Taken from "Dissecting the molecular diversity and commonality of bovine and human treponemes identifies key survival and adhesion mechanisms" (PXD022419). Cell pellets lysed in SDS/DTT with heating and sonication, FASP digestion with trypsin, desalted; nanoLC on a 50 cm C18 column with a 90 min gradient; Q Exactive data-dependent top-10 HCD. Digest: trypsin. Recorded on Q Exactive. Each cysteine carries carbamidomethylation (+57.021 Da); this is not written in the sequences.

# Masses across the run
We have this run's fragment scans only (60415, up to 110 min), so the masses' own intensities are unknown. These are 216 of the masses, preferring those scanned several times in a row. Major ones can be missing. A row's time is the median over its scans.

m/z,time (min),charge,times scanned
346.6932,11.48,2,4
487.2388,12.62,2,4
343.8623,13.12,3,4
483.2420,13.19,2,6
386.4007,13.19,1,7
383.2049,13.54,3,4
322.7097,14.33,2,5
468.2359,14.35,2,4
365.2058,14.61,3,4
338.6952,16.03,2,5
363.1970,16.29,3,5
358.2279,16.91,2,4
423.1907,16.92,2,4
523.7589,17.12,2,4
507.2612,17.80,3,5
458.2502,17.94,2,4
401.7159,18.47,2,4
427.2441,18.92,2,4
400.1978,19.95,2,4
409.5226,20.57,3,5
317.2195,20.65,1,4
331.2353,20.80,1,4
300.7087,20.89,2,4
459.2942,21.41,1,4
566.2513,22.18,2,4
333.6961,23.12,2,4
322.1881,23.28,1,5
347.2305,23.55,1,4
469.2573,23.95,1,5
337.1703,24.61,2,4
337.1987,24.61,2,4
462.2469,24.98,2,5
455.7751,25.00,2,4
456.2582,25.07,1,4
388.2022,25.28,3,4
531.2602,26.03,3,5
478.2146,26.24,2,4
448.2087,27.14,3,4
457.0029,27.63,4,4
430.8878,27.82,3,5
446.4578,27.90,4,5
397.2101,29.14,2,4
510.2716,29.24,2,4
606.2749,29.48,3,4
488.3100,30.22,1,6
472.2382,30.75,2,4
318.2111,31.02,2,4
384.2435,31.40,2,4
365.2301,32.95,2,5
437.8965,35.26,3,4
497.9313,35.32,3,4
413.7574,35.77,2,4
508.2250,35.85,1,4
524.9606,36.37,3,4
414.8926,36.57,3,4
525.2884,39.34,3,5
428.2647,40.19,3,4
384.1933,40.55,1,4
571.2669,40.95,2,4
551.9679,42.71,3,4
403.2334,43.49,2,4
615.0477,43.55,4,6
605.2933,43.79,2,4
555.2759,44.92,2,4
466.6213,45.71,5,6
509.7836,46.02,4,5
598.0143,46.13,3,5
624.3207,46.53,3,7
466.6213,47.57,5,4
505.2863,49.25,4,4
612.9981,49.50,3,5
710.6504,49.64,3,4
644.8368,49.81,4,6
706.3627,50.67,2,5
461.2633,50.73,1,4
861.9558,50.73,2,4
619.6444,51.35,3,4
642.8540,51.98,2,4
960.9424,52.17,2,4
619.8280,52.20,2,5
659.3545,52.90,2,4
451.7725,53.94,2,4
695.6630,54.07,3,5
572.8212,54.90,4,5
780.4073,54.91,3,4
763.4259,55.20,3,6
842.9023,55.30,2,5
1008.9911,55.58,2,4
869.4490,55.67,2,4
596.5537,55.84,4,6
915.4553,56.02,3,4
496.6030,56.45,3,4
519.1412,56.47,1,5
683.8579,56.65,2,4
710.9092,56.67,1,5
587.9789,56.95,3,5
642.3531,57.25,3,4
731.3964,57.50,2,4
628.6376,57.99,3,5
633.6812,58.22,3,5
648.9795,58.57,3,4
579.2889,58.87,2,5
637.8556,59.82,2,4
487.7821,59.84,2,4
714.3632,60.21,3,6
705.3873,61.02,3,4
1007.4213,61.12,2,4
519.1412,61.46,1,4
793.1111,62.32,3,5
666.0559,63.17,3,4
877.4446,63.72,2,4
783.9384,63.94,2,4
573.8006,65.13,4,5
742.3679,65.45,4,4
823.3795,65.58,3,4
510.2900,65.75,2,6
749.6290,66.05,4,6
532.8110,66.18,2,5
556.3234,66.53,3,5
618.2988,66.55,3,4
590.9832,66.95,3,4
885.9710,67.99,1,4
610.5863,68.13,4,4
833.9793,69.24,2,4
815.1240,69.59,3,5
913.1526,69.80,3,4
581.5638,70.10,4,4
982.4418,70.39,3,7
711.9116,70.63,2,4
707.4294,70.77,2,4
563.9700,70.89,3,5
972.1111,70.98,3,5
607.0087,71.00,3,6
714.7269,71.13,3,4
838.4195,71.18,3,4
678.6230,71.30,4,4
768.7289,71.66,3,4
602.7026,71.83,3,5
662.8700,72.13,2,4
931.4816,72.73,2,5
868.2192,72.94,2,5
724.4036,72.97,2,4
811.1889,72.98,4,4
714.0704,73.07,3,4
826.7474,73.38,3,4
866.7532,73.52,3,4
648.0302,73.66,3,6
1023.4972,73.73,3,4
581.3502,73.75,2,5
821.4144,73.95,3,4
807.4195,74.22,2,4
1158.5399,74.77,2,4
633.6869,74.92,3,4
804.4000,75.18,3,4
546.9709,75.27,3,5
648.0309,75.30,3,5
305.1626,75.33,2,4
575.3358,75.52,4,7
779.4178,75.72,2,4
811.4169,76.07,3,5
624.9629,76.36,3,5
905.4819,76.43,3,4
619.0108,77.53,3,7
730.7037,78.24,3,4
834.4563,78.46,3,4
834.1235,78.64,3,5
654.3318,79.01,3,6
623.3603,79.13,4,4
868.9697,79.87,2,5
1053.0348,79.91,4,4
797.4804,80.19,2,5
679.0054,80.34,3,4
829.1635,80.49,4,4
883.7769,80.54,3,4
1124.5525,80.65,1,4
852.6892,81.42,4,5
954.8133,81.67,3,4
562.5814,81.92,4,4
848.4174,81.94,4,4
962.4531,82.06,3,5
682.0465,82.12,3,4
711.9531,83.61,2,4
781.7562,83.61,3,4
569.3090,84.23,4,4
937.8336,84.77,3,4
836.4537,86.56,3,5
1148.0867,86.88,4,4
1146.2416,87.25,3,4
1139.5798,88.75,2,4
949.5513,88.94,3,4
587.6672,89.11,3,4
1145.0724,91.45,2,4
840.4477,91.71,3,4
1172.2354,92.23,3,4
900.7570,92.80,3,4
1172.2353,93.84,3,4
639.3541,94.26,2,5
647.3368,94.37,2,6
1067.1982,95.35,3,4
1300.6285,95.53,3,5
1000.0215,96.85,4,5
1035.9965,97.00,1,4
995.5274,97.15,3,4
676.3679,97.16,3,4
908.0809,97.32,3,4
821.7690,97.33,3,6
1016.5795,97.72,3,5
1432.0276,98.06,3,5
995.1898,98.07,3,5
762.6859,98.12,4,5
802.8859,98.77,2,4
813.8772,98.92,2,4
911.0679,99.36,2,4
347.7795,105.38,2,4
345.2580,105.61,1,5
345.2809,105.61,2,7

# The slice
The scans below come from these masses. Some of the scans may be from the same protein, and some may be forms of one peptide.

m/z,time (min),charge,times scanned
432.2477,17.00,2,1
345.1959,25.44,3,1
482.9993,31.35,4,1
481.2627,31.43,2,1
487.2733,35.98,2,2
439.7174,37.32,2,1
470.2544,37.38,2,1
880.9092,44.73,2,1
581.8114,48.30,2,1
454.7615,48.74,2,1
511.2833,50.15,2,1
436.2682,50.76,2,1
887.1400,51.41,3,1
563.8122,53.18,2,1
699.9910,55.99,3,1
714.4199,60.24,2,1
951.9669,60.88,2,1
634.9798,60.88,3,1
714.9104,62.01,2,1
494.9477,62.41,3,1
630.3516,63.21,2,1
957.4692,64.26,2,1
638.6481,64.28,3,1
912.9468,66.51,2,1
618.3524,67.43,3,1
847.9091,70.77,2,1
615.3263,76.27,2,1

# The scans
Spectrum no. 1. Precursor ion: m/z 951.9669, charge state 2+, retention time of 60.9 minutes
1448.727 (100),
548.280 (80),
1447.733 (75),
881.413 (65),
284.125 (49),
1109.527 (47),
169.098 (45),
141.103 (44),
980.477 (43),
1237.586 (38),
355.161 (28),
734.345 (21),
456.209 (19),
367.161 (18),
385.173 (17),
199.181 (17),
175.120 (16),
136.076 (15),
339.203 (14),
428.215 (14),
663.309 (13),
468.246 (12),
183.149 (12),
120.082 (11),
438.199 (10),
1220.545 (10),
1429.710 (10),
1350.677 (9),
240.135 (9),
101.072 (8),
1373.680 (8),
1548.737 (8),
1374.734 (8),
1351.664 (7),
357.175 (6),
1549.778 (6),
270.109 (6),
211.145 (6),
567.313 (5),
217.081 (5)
Likeliest peptide: APADTPLQEVFADSQASR
Posterior probability: 0.99
Protein: Protein-export membrane protein SecF (secF, A0A0B7GZZ2, Treponema phagedenis)
Peak assignments: {"immonium Q": 101.072, "immonium F": 120.082, "a_2": 141.103, "b_2": 169.098, "y_1": 175.120, "internal-PL-CO": 183.149, "internal-PL": 211.145, "internal-DT": 217.081, "b_3": 240.135, "internal-PAD": 284.125, "internal-PLQ": 339.203, "b_4": 355.161, "internal-QEV": 357.175, "internal-PADT": 385.173, "a_5": 428.215, "b_5-H2O": 438.199, "b_5": 456.209, "internal-PLQE": 468.246, "y_5": 548.280, "internal-PLQEV": 567.313, "y_6": 663.309, "y_7": 734.345, "y_8": 881.413, "y_9": 980.477, "y_10": 1109.527, "y_11-NH3": 1220.545, "y_11": 1237.586, "y_12": 1350.677, "y_13-H2O": 1429.710, "y_13": 1447.733, "y_13 iso1": 1448.727}

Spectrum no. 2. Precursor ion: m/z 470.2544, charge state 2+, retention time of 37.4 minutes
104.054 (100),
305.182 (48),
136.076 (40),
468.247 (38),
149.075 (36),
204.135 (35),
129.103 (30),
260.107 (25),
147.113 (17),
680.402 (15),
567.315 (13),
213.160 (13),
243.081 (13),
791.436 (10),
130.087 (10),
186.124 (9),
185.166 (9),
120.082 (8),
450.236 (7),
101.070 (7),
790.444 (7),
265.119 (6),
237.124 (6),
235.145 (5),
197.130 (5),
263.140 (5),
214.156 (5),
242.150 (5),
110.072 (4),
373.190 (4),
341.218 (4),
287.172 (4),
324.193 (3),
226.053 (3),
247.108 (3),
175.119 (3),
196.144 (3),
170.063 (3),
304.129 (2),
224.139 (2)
Likeliest peptide: MQLVYTGK
Posterior probability: 0.99
Protein: Phosphoribosylaminoimidazole-succinocarboxamide synthase (purC, A0A0B7GWX3, Treponema phagedenis)
Peak assignments: {"immonium Q": 101.070, "immonium M": 104.054, "y_1-H2O": 129.103, "y_1-NH3": 130.087, "immonium Y": 136.076, "y_1": 147.113, "internal-LV-CO": 185.166, "y_2-H2O": 186.124, "y_2": 204.135, "internal-LV": 213.160, "internal-QL-CO": 214.156, "internal-VY-CO": 235.145, "internal-YT-CO": 237.124, "internal-QL": 242.150, "b_2-NH3": 243.081, "internal-YT-H2O": 247.108, "b_2": 260.107, "internal-VY": 263.140, "internal-YT": 265.119, "y_3-H2O": 287.172, "y_3": 305.182, "internal-QLV": 341.218, "b_3": 373.190, "y_4-H2O": 450.236, "y_4": 468.247, "y_5": 567.315, "y_6": 680.402, "y_7-H2O": 790.444, "y_7-NH3": 791.436}

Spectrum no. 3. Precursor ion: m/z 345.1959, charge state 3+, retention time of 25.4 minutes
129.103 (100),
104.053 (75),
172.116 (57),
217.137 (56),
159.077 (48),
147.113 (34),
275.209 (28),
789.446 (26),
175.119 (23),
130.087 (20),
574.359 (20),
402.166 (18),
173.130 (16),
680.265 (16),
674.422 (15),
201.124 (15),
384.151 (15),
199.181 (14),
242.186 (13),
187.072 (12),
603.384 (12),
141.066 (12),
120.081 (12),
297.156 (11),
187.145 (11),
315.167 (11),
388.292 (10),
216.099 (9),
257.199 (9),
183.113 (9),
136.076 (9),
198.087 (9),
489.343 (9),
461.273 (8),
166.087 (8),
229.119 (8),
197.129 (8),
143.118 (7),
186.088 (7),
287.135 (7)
Likeliest peptide: MIDANTLKK
Posterior probability: 0.99
Protein: Peptide chain release factor 3 (prfC, A0A0B7GX67, Treponema phagedenis)
Peak assignments: {"immonium M": 104.053, "y_1-H2O": 129.103, "y_1-NH3": 130.087, "y_1": 147.113, "a_2": 217.137, "y_2-H2O": 257.199, "y_2": 275.209, "internal-ANT": 287.135, "y_3": 388.292, "internal-DANT": 402.166, "y_4": 489.343, "y_5": 603.384, "y_6": 674.422, "y_7": 789.446}

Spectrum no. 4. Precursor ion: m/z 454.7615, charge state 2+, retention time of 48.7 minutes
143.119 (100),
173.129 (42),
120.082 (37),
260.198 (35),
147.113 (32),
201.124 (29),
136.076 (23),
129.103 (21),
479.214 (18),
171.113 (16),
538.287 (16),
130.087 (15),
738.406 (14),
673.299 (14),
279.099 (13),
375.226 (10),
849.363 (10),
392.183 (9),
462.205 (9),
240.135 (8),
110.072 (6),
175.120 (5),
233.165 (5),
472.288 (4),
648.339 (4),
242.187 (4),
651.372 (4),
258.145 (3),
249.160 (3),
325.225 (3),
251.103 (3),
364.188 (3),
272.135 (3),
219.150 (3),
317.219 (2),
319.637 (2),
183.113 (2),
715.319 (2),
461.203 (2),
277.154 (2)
Likeliest peptide: GLSLYDIK
Posterior probability: 0.99
Protein: Phosphoribosylaminoimidazole-succinocarboxamide synthase (purC, A0A0B7GWX3, Treponema phagedenis)
Peak assignments: {"y_1-H2O": 129.103, "y_1-NH3": 130.087, "immonium Y": 136.076, "a_2": 143.119, "y_1": 147.113, "b_2": 171.113, "internal-LS-CO": 173.129, "internal-LS-H2O": 183.113, "internal-LS": 201.124, "b_3-H2O": 240.135, "y_2-H2O": 242.187, "internal-LY-CO": 249.160, "internal-YD-CO": 251.103, "b_3": 258.145, "y_2": 260.198, "internal-LY": 277.154, "internal-YD": 279.099, "internal-SLY": 364.188, "y_3": 375.226, "internal-LYD": 392.183, "internal-SLYD": 479.214, "y_4": 538.287, "y_5": 651.372, "y_6": 738.406}

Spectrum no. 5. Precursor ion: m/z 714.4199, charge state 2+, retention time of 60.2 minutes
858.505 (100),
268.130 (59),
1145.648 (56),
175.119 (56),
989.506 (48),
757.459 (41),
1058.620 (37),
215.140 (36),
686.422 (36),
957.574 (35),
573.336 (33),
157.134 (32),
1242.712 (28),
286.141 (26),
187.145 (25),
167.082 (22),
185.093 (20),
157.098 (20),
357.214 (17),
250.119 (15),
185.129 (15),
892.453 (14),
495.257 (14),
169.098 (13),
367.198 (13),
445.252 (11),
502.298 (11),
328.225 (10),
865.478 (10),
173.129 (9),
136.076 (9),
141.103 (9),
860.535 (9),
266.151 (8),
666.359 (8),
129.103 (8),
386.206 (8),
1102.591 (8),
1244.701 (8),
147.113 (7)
Likeliest peptide: ALPSTVTAIAVLDR isolated at M+1
Posterior probability: 0.90
Protein: Pyruvate:ferredoxin (Flavodoxin) oxidoreductase (nifJ, A0AAE6IT83, Treponema phagedenis)
Peak assignments: {"internal-PS-CO": 157.098, "a_2": 157.134, "internal-PS-H2O": 167.082, "y_1": 175.119, "internal-PS": 185.093, "b_2": 185.129, "internal-PST-H2O": 268.130, "internal-PST": 286.141, "internal-TAIA": 357.214, "y_3-NH3": 386.206, "y_4": 502.298, "y_5": 573.336, "y_6": 686.422, "y_7": 757.459, "y_8": 858.505, "y_9": 957.574, "y_10": 1058.620, "y_11": 1145.648, "y_12": 1242.712}

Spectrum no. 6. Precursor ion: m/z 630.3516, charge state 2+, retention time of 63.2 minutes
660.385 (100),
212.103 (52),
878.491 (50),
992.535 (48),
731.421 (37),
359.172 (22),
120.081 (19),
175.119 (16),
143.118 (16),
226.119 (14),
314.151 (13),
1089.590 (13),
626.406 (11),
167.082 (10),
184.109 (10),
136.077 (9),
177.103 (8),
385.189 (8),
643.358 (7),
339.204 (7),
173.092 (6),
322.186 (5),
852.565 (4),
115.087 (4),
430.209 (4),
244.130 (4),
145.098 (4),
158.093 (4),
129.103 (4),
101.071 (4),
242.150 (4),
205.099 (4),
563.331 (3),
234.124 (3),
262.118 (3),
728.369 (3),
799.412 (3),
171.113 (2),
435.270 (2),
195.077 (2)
Likeliest peptide: GIPNFAPQIFR
Posterior probability: 0.99
Protein: Peptide chain release factor 3 (prfC, A0A0B7GX67, Treponema phagedenis)
Peak assignments: {"immonium Q": 101.071, "immonium F": 120.081, "a_2": 143.118, "y_1-NH3": 158.093, "b_2": 171.113, "y_1": 175.119, "internal-PN-CO": 184.109, "internal-PN": 212.103, "internal-PQ": 226.119, "internal-NF-CO": 234.124, "internal-QI": 242.150, "internal-NF": 262.118, "y_2": 322.186, "internal-PQI": 339.204, "internal-PNF": 359.172, "internal-PNFA": 430.209, "y_3": 435.270, "y_4": 563.331, "y_5-NH3": 643.358, "y_5": 660.385, "y_6": 731.421, "y_7": 878.491, "y_8": 992.535, "y_9": 1089.590}

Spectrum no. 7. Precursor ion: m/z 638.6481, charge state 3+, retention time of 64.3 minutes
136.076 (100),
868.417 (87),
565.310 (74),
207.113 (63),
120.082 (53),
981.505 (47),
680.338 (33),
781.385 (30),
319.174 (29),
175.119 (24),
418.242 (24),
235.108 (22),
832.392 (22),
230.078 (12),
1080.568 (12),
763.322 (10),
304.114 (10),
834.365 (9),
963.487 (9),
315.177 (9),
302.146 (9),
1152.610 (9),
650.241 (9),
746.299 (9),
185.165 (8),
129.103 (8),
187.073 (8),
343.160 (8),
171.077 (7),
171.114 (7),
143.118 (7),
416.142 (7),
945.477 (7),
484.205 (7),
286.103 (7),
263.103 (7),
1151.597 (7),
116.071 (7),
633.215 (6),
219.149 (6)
Likeliest peptide: AYGEDNIAVLSTDFVGSR
Posterior probability: 0.99
Protein: Protein-export membrane protein SecF (secF, A0A0B7GZZ2, Treponema phagedenis)
Peak assignments: {"immonium F": 120.082, "immonium Y": 136.076, "internal-AV-CO": 143.118, "internal-AV": 171.114, "y_1": 175.119, "internal-GE": 187.073, "a_2": 207.113, "internal-DN": 230.078, "b_2": 235.108, "internal-DF": 263.103, "internal-STD-H2O": 286.103, "y_3-NH3": 302.146, "internal-STD": 304.114, "y_3": 319.174, "internal-DNI": 343.160, "internal-GEDN": 416.142, "y_4": 418.242, "y_5": 565.310, "b_6-NH3": 633.215, "b_6": 650.241, "y_6": 680.338, "b_7-NH3": 746.299, "b_7": 763.322, "y_7": 781.385, "b_8": 834.365, "y_8": 868.417, "y_9-H2O": 963.487, "y_9": 981.505, "y_10": 1080.568, "y_11": 1151.597, "y_11 iso1": 1152.610}

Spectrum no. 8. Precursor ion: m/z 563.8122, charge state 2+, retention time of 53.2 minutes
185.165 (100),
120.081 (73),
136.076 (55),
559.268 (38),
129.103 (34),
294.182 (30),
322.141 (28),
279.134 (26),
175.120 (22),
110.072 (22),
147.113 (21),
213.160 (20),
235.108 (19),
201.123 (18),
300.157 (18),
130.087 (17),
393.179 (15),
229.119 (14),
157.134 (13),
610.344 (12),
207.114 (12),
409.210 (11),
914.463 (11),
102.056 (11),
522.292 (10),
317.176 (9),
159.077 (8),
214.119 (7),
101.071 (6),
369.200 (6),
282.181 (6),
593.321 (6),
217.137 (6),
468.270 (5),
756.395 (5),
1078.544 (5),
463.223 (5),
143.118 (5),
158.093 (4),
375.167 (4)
Likeliest peptide: LVSAYALDFK
Posterior probability: 0.99
Protein: 4-diphosphocytidyl-2-C-methyl-D-erythritol kinase (ispE, A0A0B7GUZ6, Treponema phagedenis)
Peak assignments: {"immonium F": 120.081, "y_1-H2O": 129.103, "y_1-NH3": 130.087, "immonium Y": 136.076, "y_1": 147.113, "internal-SA": 159.077, "a_2": 185.165, "internal-LD-CO": 201.123, "internal-AY-CO": 207.114, "b_2": 213.160, "internal-LD": 229.119, "internal-AY": 235.108, "b_3-H2O": 282.181, "y_2": 294.182, "internal-ALD": 300.157, "internal-SAY": 322.141, "internal-SAYA": 393.179, "y_3": 409.210, "y_4": 522.292, "y_6": 756.395, "y_8": 914.463}

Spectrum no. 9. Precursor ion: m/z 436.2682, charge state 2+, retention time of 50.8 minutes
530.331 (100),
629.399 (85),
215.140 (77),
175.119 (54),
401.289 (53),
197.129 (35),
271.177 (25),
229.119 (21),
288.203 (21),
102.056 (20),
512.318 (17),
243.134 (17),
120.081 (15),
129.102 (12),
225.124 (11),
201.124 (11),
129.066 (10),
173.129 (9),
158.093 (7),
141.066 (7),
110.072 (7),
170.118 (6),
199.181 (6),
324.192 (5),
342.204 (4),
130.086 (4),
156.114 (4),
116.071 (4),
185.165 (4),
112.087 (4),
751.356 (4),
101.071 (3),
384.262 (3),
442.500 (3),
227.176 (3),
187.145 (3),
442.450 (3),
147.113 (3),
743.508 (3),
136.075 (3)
Likeliest peptide: ELVELLR
Posterior probability: 0.98
Protein: TIGR02680 family protein (TPHV1_510010, A0A0B7GWP1, Treponema phagedenis)
Peak assignments: {"a_1": 102.056, "immonium R-NH3": 112.087, "y_1-NH3": 158.093, "y_1": 175.119, "internal-LL-CO": 199.181, "internal-VE-CO": 201.124, "a_2": 215.140, "b_2-H2O": 225.124, "internal-LL": 227.176, "internal-VE": 229.119, "b_2": 243.134, "y_2-NH3": 271.177, "y_2": 288.203, "b_3-H2O": 324.192, "b_3": 342.204, "y_3-NH3": 384.262, "y_3": 401.289, "y_4-H2O": 512.318, "y_4": 530.331, "y_5": 629.399}

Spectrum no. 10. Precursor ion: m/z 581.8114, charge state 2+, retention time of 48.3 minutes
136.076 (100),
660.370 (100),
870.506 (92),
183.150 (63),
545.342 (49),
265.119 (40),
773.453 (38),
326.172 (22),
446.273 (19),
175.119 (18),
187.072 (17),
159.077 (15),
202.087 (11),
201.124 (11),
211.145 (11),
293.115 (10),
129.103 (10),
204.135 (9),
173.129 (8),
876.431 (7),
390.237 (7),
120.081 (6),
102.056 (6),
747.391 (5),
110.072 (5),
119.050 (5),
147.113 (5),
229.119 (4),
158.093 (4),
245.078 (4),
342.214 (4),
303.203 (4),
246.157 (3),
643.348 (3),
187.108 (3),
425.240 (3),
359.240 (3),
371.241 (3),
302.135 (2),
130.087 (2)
Likeliest peptide: YEPIDVSLAR
Posterior probability: 0.99
Protein: Peptide chain release factor 3 (prfC, A0A0B7GX67, Treponema phagedenis)
Peak assignments: {"immonium E": 102.056, "immonium Y": 136.076, "y_1-NH3": 158.093, "internal-SL-CO": 173.129, "y_1": 175.119, "internal-PI-CO": 183.150, "internal-VS": 187.108, "internal-SL": 201.124, "internal-PI": 211.145, "internal-ID": 229.119, "y_2": 246.157, "a_2": 265.119, "b_2": 293.115, "internal-DVS": 302.135, "internal-PID": 326.172, "y_3-NH3": 342.214, "y_3": 359.240, "internal-PIDV": 425.240, "y_4": 446.273, "y_5": 545.342, "y_6-NH3": 643.348, "y_6": 660.370, "y_7": 773.453, "y_8": 870.506}
Likely interfering peptide: DAVEDLESVGK (2+), giving y_1 147.113, b_2 187.072, y_2 204.135, y_3 303.203, y_4 390.237, y_7 747.391, y_8 876.431

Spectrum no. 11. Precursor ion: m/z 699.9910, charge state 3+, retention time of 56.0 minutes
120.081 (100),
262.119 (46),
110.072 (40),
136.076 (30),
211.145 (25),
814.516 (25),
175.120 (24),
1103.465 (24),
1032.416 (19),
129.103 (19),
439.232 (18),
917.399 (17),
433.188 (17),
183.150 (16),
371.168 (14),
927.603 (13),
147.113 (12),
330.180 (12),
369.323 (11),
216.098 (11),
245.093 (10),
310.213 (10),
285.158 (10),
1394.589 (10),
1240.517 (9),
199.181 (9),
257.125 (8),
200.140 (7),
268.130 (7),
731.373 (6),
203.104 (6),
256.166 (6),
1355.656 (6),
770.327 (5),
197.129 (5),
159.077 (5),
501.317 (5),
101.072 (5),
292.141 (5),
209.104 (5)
Likeliest peptide: FNLLDTPGHADFSEDTYR
Posterior probability: 0.99
Protein: Peptide chain release factor 3 (prfC, A0A0B7GX67, Treponema phagedenis)
Peak assignments: {"immonium H": 110.072, "immonium F": 120.081, "immonium Y": 136.076, "y_1": 175.120, "internal-HA": 209.104, "b_2-NH3": 245.093, "b_2": 262.119, "internal-PGH": 292.141, "y_3": 439.232, "y_6": 770.327, "y_7": 917.399, "y_8": 1032.416, "y_9": 1103.465, "y_10": 1240.517, "y_12": 1394.589}

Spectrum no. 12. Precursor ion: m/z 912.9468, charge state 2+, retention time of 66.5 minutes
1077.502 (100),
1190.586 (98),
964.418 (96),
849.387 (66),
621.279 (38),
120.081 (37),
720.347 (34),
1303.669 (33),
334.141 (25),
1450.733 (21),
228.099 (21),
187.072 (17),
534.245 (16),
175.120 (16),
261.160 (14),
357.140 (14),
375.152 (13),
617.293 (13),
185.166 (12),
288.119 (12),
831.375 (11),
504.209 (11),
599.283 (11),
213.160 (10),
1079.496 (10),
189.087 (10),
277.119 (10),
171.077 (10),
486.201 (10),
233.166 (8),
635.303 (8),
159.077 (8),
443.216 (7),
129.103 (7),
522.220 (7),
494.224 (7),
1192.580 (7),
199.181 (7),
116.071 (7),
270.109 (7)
Likeliest peptide: STGEFLLIDEVSGGNMR
Posterior probability: 0.99
Protein: Phosphoribosylaminoimidazole-succinocarboxamide synthase (purC, A0A0B7GWX3, Treponema phagedenis)
Peak assignments: {"immonium F": 120.081, "internal-TG": 159.077, "b_2-H2O": 171.077, "y_1": 175.120, "internal-GE": 187.072, "b_2": 189.087, "b_3-H2O": 228.099, "internal-FL-CO": 233.166, "internal-FL": 261.160, "internal-TGE-H2O": 270.109, "internal-EF": 277.119, "internal-TGE": 288.119, "internal-GEF": 334.141, "b_4-H2O": 357.140, "b_4": 375.152, "a_5": 494.224, "b_5-H2O": 504.209, "b_5": 522.220, "y_5": 534.245, "b_6-H2O": 617.293, "y_6": 621.279, "b_6": 635.303, "y_7": 720.347, "y_8-H2O": 831.375, "y_8": 849.387, "y_9": 964.418, "y_10": 1077.502, "y_11": 1190.586, "y_12": 1303.669, "y_13": 1450.733}

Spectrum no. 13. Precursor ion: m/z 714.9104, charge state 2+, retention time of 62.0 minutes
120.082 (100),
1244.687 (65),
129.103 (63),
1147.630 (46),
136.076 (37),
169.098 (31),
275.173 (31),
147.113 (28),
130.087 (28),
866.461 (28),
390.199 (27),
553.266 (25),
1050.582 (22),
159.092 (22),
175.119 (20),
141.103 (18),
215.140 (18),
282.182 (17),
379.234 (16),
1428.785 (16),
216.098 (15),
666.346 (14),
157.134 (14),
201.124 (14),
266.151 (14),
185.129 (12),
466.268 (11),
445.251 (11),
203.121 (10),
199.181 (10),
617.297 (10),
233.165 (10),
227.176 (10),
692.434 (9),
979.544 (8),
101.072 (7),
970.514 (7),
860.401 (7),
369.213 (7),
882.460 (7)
Likeliest peptide: IAPPALSIIYN(deam)GAK
Posterior probability: 0.99
Protein: Protein-export membrane protein SecF (secF, A0A0B7GZZ2, Treponema phagedenis)
Peak assignments: {"y_1-H2O": 129.103, "y_1-NH3": 130.087, "immonium Y": 136.076, "internal-AP-CO": 141.103, "y_1": 147.113, "a_2": 157.134, "internal-AP": 169.098, "b_2": 185.129, "internal-II-CO": 199.181, "y_2-NH3": 201.124, "internal-II": 227.176, "internal-APP": 266.151, "y_3": 275.173, "b_3": 282.182, "internal-PALS": 369.213, "b_4": 379.234, "y_4": 390.199, "internal-PPALS": 466.268, "y_5": 553.266, "y_6": 666.346, "y_8": 866.461, "y_9": 979.544, "y_10": 1050.582, "y_11": 1147.630, "y_12": 1244.687}

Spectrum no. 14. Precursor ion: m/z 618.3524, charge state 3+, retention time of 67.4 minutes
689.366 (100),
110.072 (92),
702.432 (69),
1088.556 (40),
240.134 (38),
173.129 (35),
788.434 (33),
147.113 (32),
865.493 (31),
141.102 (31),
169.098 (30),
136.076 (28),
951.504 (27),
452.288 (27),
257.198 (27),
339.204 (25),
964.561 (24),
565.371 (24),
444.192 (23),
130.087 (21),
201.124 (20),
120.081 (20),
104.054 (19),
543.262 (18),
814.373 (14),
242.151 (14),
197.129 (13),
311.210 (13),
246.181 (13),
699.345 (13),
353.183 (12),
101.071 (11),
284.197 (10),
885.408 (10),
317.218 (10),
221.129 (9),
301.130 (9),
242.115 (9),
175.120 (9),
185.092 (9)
Likeliest peptide: LSPAAVLLHYVPSGMAVK
Posterior probability: 0.90
Protein: Protein-export membrane protein SecF (secF, A0A0B7GZZ2, Treponema phagedenis)
Peak assignments: {"immonium M": 104.054, "immonium H": 110.072, "y_1-NH3": 130.087, "immonium Y": 136.076, "internal-PA-CO": 141.102, "y_1": 147.113, "internal-PA": 169.098, "a_2": 173.129, "internal-SP": 185.092, "internal-VP": 197.129, "b_2": 201.124, "internal-PAA": 240.134, "internal-PSG": 242.115, "internal-AAV": 242.151, "y_2": 246.181, "internal-AVL": 284.197, "internal-HY": 301.130, "y_3": 317.218, "internal-PAAV": 339.204, "internal-PSGMA": 444.192, "internal-PAAVL": 452.288, "internal-PSGMAV": 543.262, "internal-PAAVLL": 565.371, "y_7": 689.366, "y_8": 788.434, "y_9": 951.504, "y_10": 1088.556}

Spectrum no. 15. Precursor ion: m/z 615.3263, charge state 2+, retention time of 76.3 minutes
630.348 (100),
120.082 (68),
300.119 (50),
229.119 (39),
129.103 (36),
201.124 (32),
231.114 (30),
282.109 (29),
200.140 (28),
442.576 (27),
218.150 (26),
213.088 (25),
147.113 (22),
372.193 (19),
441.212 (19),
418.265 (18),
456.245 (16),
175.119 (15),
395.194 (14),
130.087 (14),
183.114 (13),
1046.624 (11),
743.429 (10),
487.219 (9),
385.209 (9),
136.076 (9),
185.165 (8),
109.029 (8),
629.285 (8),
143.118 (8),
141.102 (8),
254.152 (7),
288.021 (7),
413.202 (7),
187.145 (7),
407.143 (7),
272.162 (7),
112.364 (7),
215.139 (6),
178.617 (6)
Likeliest peptide: (pyro)-QFLDIPDSIAK
Posterior probability: 0.99
Protein: Uncharacterized protein (TPHV1_120032, A0A0B7GR29, Treponema phagedenis)
Peak assignments: {"immonium F": 120.082, "y_1-H2O": 129.103, "y_1-NH3": 130.087, "y_1": 147.113, "y_2-H2O": 200.140, "y_2-NH3": 201.124, "internal-PD": 213.088, "y_2": 218.150, "internal-LD": 229.119, "a_2": 231.114, "internal-SIA-H2O": 254.152, "internal-SIA": 272.162, "internal-PDS-H2O": 282.109, "internal-PDS": 300.119, "b_3": 372.193, "internal-IPDS": 413.202, "y_4": 418.265, "b_4": 487.219, "y_6": 630.348, "y_7": 743.429}

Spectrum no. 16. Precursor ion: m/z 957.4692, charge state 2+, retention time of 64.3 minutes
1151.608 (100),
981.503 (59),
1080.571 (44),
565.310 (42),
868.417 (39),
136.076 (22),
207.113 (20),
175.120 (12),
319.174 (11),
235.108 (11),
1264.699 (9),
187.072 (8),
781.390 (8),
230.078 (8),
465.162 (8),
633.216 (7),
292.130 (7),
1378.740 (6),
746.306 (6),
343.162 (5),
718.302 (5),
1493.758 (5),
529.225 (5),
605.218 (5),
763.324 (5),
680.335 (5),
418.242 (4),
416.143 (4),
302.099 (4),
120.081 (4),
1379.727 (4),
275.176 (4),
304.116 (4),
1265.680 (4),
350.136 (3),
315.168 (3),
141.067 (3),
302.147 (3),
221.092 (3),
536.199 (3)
Same neutral mass as scan 7, in a different charge state and at about the same time. Shared peaks include scan 7's y_4, y_5, y_6, y_7, y_8, y_9, y_10 and y_11.
Likeliest peptide: AYGEDNIAVLSTDFVGSR
Posterior probability: 0.99
Protein: Protein-export membrane protein SecF (secF, A0A0B7GZZ2, Treponema phagedenis)
Peak assignments: {"immonium F": 120.081, "immonium Y": 136.076, "y_1": 175.120, "internal-GE": 187.072, "a_2": 207.113, "internal-YG": 221.092, "internal-DN": 230.078, "b_2": 235.108, "b_3": 292.130, "internal-GED": 302.099, "y_3-NH3": 302.147, "internal-STD": 304.116, "y_3": 319.174, "internal-DNI": 343.162, "internal-YGE": 350.136, "internal-GEDN": 416.143, "y_4": 418.242, "internal-YGED": 465.162, "b_5": 536.199, "y_5": 565.310, "b_6-NH3": 633.216, "y_6": 680.335, "b_7-NH3": 746.306, "b_7": 763.324, "y_7": 781.390, "y_8": 868.417, "y_9": 981.503, "y_10": 1080.571, "y_11": 1151.608, "y_12": 1264.699, "y_13": 1378.740, "y_14": 1493.758}

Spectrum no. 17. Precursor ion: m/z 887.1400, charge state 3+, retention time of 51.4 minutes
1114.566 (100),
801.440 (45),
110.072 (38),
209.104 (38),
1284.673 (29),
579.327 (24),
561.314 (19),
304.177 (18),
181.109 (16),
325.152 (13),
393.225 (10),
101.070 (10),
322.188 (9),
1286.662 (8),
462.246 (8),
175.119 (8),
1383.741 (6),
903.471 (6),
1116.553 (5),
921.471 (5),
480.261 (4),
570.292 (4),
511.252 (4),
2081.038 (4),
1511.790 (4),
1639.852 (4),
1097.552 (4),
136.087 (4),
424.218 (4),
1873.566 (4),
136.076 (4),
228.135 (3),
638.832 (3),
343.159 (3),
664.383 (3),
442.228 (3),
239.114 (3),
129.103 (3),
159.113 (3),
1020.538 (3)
Likeliest peptide: HALASVPSASVQQVGLPTDHTFQIR
Posterior probability: 0.99
Protein: Protein-export membrane protein SecF (secF, A0A0B7GZZ2, Treponema phagedenis)
Peak assignments: {"immonium Q": 101.070, "immonium H": 110.072, "y_1": 175.119, "a_2": 181.109, "b_2": 209.104, "internal-VQ": 228.135, "internal-HT": 239.114, "b_3-H2O": 304.177, "b_3": 322.188, "b_4": 393.225, "internal-PSASV": 442.228, "b_5-H2O": 462.246, "b_5": 480.261, "b_6-H2O": 561.314, "internal-PSASVQ": 570.292, "b_6": 579.327, "b_13 2+": 638.832, "y_5": 664.383, "y_6": 801.440, "b_10-H2O": 903.471, "b_10": 921.471, "b_11": 1020.538, "y_9-NH3": 1097.552, "y_9": 1114.566, "y_11": 1284.673, "y_12": 1383.741, "y_13": 1511.790, "y_14": 1639.852}

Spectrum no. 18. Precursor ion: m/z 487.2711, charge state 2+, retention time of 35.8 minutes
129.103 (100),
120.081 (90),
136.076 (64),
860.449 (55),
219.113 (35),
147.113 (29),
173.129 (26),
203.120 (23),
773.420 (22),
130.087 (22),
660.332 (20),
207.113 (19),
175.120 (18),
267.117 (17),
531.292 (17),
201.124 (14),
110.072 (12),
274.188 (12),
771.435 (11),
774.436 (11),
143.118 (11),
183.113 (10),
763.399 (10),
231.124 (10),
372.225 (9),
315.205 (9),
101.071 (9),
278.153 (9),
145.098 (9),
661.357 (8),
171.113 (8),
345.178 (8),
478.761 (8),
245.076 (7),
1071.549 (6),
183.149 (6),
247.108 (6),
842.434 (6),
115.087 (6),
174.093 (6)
Likeliest peptide: ISLEQEVR
Posterior probability: 0.99
Protein: TIGR02680 family protein (TPHV1_510010, A0A0B7GWP1, Treponema phagedenis)
Peak assignments: {"immonium Q": 101.071, "a_2": 173.129, "y_1": 175.120, "b_2-H2O": 183.113, "b_2": 201.124, "y_2": 274.188, "precursor-NH3 2+": 478.761, "y_4": 531.292, "y_5": 660.332, "y_6": 773.420, "y_7-H2O": 842.434, "y_7": 860.449}

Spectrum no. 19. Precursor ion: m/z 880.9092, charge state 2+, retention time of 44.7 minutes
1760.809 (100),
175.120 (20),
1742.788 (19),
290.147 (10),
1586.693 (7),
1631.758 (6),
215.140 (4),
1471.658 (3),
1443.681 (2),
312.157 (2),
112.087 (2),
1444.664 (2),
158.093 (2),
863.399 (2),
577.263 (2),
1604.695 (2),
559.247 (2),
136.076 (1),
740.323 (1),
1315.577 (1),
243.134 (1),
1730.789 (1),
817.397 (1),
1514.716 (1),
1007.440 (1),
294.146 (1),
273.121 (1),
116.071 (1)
Likeliest peptide: TFRSSNPTAFM(ox)SQDR
Posterior probability: 0.60
Protein: Peptide chain release factor 3 (prfC, A0A0B7GX67, Treponema phagedenis), if the peptide is right
Peak assignments: {"immonium R-NH3": 112.087, "y_1-NH3": 158.093, "y_1": 175.120, "y_2-NH3": 273.121, "y_2": 290.147, "b_13": 1471.658, "b_14": 1586.693, "precursor": 1760.809}

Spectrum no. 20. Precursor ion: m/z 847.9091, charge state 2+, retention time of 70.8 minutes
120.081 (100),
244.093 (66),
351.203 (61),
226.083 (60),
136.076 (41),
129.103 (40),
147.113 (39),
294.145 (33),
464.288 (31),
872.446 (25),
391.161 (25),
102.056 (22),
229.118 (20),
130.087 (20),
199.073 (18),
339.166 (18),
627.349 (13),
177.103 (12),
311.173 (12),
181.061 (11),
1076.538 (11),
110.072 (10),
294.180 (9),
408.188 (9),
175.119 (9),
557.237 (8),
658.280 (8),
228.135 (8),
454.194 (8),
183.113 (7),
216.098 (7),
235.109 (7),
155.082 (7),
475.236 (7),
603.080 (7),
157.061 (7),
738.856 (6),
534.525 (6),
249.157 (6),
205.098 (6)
Likeliest peptide: ENLDFGFGSTYIGFK
Posterior probability: 0.99
Protein: Metallophosphoesterase (FUT82_07445, A0A0B7H072, Treponema phagedenis)
Peak assignments: {"a_1": 102.056, "immonium F": 120.081, "y_1-H2O": 129.103, "y_1-NH3": 130.087, "immonium Y": 136.076, "y_1": 147.113, "internal-FG-CO": 177.103, "internal-FG": 205.098, "a_2": 216.098, "b_2-H2O": 226.083, "internal-NL": 228.135, "internal-LD": 229.118, "b_2": 244.093, "y_2": 294.180, "b_3-H2O": 339.166, "y_3": 351.203, "b_4-H2O": 454.194, "y_4": 464.288, "y_5": 627.349, "b_6-H2O": 658.280, "y_8": 872.446, "y_10": 1076.538}

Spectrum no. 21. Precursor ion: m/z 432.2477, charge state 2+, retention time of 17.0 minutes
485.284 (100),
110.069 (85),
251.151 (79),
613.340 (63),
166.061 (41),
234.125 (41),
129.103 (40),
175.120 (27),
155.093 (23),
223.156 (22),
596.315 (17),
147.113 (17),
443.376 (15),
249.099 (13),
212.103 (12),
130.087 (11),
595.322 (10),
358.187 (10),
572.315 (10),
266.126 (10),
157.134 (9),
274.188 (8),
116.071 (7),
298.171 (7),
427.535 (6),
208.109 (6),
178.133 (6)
Likeliest peptide: LHQPNVR
Posterior probability: 0.95
Protein: Peptide chain release factor 3 (prfC, A0A0B7GX67, Treponema phagedenis)
Peak assignments: {"y_1": 175.120, "internal-PN": 212.103, "a_2": 223.156, "b_2": 251.151, "internal-HQ": 266.126, "y_2": 274.188, "y_4": 485.284, "y_5-NH3": 596.315, "y_5": 613.340}

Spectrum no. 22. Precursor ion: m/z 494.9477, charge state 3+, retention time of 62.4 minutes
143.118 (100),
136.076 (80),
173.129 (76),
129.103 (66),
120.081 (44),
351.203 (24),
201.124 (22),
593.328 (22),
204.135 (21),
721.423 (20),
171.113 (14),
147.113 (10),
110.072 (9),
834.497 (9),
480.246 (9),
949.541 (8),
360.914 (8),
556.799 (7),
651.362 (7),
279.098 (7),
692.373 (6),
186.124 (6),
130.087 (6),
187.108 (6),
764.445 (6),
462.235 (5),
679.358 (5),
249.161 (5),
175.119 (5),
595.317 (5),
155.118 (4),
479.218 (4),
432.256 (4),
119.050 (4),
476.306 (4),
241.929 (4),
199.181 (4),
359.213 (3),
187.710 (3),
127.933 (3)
Relative to scan 4, this peptide measures about 574.31 Da heavier. Recurring here: scan 4's b_2 and y_1. Moved by the same mass: scan 4's y_2 to 834.497 (y_7 here), y_3 to 949.541 (y_8 here).
Likeliest peptide: GLSLYDIKLEFGK
Posterior probability: 0.99
Protein: Phosphoribosylaminoimidazole-succinocarboxamide synthase (purC, A0A0B7GWX3, Treponema phagedenis)
Peak assignments: {"immonium F": 120.081, "y_1-H2O": 129.103, "y_1-NH3": 130.087, "immonium Y": 136.076, "a_2": 143.118, "y_1": 147.113, "b_2": 171.113, "internal-LS-CO": 173.129, "y_2-H2O": 186.124, "y_2-NH3": 187.108, "internal-LS": 201.124, "y_2": 204.135, "internal-YD": 279.098, "y_3": 351.203, "y_4-H2O": 462.235, "internal-SLYD": 479.218, "y_4": 480.246, "y_9 2+": 556.799, "y_5": 593.328, "y_6": 721.423, "y_7": 834.497, "y_8": 949.541}

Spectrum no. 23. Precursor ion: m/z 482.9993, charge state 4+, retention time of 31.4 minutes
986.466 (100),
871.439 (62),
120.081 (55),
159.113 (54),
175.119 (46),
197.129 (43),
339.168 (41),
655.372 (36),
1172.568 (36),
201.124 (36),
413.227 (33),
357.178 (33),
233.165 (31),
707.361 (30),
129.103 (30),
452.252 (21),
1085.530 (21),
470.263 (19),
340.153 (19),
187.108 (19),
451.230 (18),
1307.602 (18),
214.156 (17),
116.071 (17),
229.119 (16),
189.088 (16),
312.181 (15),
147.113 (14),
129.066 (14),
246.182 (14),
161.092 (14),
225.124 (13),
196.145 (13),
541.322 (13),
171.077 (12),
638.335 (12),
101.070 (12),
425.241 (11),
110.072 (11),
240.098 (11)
Likeliest peptide: QIDIVSTSVDSENKTHR
Posterior probability: 0.99
Protein: Protein-export membrane protein SecF (secF, A0A0B7GZZ2, Treponema phagedenis)
Peak assignments: {"a_1": 101.070, "immonium H": 110.072, "internal-VS-CO": 159.113, "internal-ST-CO": 161.092, "internal-ST-H2O": 171.077, "y_1": 175.119, "internal-VS": 187.108, "internal-ST": 189.088, "internal-ID-CO": 201.124, "a_2": 214.156, "b_2-NH3": 225.124, "internal-ID": 229.119, "y_2": 312.181, "b_3-H2O": 339.168, "b_3-NH3": 340.153, "b_3": 357.178, "y_3": 413.227, "b_4-H2O": 452.252, "b_4": 470.263, "y_4": 541.322, "y_5-NH3": 638.335, "y_5": 655.372, "y_7": 871.439, "y_8": 986.466, "y_9": 1085.530, "y_10": 1172.568}

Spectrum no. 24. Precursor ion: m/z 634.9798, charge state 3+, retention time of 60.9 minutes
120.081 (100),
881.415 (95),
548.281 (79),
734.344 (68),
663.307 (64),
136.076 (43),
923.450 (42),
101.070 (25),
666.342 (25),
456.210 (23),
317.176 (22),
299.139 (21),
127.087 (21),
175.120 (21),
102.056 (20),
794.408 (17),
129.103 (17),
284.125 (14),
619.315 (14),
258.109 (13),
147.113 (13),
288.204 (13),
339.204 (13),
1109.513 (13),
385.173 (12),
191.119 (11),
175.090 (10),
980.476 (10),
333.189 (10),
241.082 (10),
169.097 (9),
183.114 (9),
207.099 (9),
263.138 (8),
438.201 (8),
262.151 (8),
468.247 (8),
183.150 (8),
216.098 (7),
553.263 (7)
The same neutral mass as scan 1, at another charge and at about the same time. Recurring here: that scan's b_2, b_5, y_1, y_5, y_6, y_7, y_8 and y_9.
Likeliest peptide: APADTPLQEVFADSQASR
Posterior probability: 0.99
Protein: Protein-export membrane protein SecF (secF, A0A0B7GZZ2, Treponema phagedenis)
Peak assignments: {"immonium Q": 101.070, "immonium E": 102.056, "immonium F": 120.081, "b_2": 169.097, "y_1": 175.120, "internal-SQ": 216.098, "internal-QE": 258.109, "y_2": 262.151, "internal-PAD": 284.125, "y_3": 333.189, "internal-PLQ": 339.204, "internal-PADT": 385.173, "b_5-H2O": 438.201, "b_5": 456.210, "internal-PLQE": 468.247, "y_5": 548.281, "b_6": 553.263, "y_6": 663.307, "b_7": 666.342, "y_7": 734.344, "b_8": 794.408, "y_8": 881.415, "b_9": 923.450, "y_9": 980.476}

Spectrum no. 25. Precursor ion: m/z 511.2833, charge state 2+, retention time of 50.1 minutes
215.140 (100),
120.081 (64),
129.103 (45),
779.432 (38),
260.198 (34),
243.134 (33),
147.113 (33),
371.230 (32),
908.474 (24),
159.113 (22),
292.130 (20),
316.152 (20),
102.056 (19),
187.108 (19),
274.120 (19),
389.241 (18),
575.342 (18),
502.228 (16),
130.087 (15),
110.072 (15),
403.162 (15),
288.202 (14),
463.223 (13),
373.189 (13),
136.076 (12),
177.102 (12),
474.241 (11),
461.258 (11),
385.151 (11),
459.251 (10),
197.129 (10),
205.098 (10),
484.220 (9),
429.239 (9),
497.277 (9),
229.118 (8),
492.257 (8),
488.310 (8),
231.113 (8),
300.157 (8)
Likeliest peptide: IEGFSVELK
Posterior probability: 0.99
Protein: Protein-export membrane protein SecF (secF, A0A0B7GZZ2, Treponema phagedenis)
Peak assignments: {"immonium E": 102.056, "immonium F": 120.081, "y_1-H2O": 129.103, "y_1-NH3": 130.087, "y_1": 147.113, "internal-SV-CO": 159.113, "internal-GF-CO": 177.102, "internal-SV": 187.108, "internal-GF": 205.098, "a_2": 215.140, "internal-VE": 229.118, "b_2": 243.134, "y_2": 260.198, "internal-GFS-H2O": 274.120, "internal-GFS": 292.130, "b_3": 300.157, "internal-SVE": 316.152, "y_3-H2O": 371.230, "y_3": 389.241, "internal-SVEL": 429.239, "internal-FSVE": 463.223, "y_4": 488.310, "y_5": 575.342, "y_7": 779.432, "y_8": 908.474}

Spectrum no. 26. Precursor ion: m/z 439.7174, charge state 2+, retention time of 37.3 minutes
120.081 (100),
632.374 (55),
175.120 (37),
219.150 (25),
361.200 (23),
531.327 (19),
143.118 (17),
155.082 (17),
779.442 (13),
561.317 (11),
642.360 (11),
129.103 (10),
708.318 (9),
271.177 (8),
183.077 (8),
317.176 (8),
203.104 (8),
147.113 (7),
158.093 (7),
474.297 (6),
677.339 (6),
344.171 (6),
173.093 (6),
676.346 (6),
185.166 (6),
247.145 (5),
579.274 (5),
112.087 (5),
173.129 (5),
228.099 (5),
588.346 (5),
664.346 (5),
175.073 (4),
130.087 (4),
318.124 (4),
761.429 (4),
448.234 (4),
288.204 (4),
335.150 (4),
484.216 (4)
Likeliest peptide: GLEMICR
Posterior probability: 0.99
Protein: Phosphoribosylaminoimidazole-succinocarboxamide synthase (purC, A0A0B7GWX3, Treponema phagedenis)
Peak assignments: {"immonium R-NH3": 112.087, "a_2": 143.118, "y_1-NH3": 158.093, "y_1": 175.120, "y_2-NH3": 318.124, "y_2": 335.150, "y_3": 448.234, "y_4": 579.274, "y_5": 708.318}

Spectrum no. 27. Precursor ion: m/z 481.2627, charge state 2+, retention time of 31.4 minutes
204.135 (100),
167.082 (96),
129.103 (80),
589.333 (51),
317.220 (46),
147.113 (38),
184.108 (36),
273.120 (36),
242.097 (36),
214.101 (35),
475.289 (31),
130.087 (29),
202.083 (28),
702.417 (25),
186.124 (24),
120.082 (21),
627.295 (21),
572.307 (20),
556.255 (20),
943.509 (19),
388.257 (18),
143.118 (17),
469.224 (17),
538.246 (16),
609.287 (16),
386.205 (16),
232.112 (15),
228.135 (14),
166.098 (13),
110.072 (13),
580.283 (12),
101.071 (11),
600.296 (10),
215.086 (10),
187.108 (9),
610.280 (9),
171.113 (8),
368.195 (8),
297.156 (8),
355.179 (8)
Likeliest peptide: QMINSALGK
Posterior probability: 0.99
Protein: Protein-export membrane protein SecF (secF, A0A0B7GZZ2, Treponema phagedenis)
Peak assignments: {"a_1": 101.071, "y_1-H2O": 129.103, "y_1-NH3": 130.087, "internal-LG-CO": 143.118, "y_1": 147.113, "internal-LG": 171.113, "y_2-H2O": 186.124, "y_2-NH3": 187.108, "internal-NS": 202.083, "y_2": 204.135, "internal-IN": 228.135, "a_2": 232.112, "b_2-H2O": 242.097, "internal-NSA": 273.120, "y_3": 317.220, "b_3-H2O": 355.179, "internal-INSA": 386.205, "y_4": 388.257, "b_4-H2O": 469.224, "y_5": 475.289, "b_5-H2O": 556.255, "y_6-NH3": 572.307, "y_6": 589.333, "b_6-H2O": 627.295, "y_7": 702.417}

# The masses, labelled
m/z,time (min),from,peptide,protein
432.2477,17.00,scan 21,LHQPNVR,prfC
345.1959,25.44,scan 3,MIDANTLKK,prfC
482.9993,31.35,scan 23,QIDIVSTSVDSENKTHR,secF
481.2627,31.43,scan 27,QMINSALGK,secF
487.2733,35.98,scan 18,ISLEQEVR,TIGR02680 family protein (A0A0B7GWP1)
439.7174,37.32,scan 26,GLEMICR,purC
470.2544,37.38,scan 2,MQLVYTGK,purC
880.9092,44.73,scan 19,TFRSSNPTAFM(ox)SQDR (uncertain),"prfC, if the peptide is right"
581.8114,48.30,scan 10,YEPIDVSLAR,prfC
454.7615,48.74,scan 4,GLSLYDIK,purC
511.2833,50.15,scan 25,IEGFSVELK,secF
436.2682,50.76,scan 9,ELVELLR,TIGR02680 family protein (A0A0B7GWP1)
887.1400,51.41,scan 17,HALASVPSASVQQVGLPTDHTFQIR,secF
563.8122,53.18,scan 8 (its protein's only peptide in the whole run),LVSAYALDFK,ispE (rests on one peptide)
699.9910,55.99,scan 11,FNLLDTPGHADFSEDTYR,prfC
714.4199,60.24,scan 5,ALPSTVTAIAVLDR isolated at M+1,nifJ
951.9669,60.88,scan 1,APADTPLQEVFADSQASR,secF
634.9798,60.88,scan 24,APADTPLQEVFADSQASR,secF
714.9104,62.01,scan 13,IAPPALSIIYN(deam)GAK,secF
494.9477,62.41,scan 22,GLSLYDIKLEFGK,purC
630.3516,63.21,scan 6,GIPNFAPQIFR,prfC
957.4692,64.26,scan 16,AYGEDNIAVLSTDFVGSR,secF
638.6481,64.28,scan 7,AYGEDNIAVLSTDFVGSR,secF
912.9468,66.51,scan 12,STGEFLLIDEVSGGNMR,purC
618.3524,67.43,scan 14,LSPAAVLLHYVPSGMAVK,secF
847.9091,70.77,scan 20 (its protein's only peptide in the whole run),ENLDFGFGSTYIGFK,Metallophosphoesterase (A0A0B7H072) (rests on one peptide)
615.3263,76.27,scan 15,(pyro)-QFLDIPDSIAK,Uncharacterized protein (A0A0B7GR29)

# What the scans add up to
- Scans 1, 7, 13, 14, 16, 17, 23, 24, 25 and 27: 8 peptides of Protein-export membrane protein SecF (secF, A0A0B7GZZ2, Treponema phagedenis). These scans cover residues 50-63, 73-89, 108-152, 159-183 and 199-225 of its 410 residues.
- Scans 2, 4, 12, 22 and 26: 5 peptides of Phosphoribosylaminoimidazole-succinocarboxamide synthase (purC, A0A0B7GWX3, Treponema phagedenis). These scans cover residues 1-8, 94-100, 177-189 and 192-208 of its 228 residues.
- Scans 3, 6, 10, 11 and 21: 5 peptides of Peptide chain release factor 3 (prfC, A0A0B7GX67, Treponema phagedenis). These scans cover residues 1-9, 85-102, 390-400, 432-438 and 465-474 of its 533 residues. Scan 19 may belong here too.
- Scans 9 and 18: 2 peptides of TIGR02680 family protein (TPHV1_510010, A0A0B7GWP1, Treponema phagedenis). These scans cover residues 550-557 and 1182-1188 of its 1383 residues.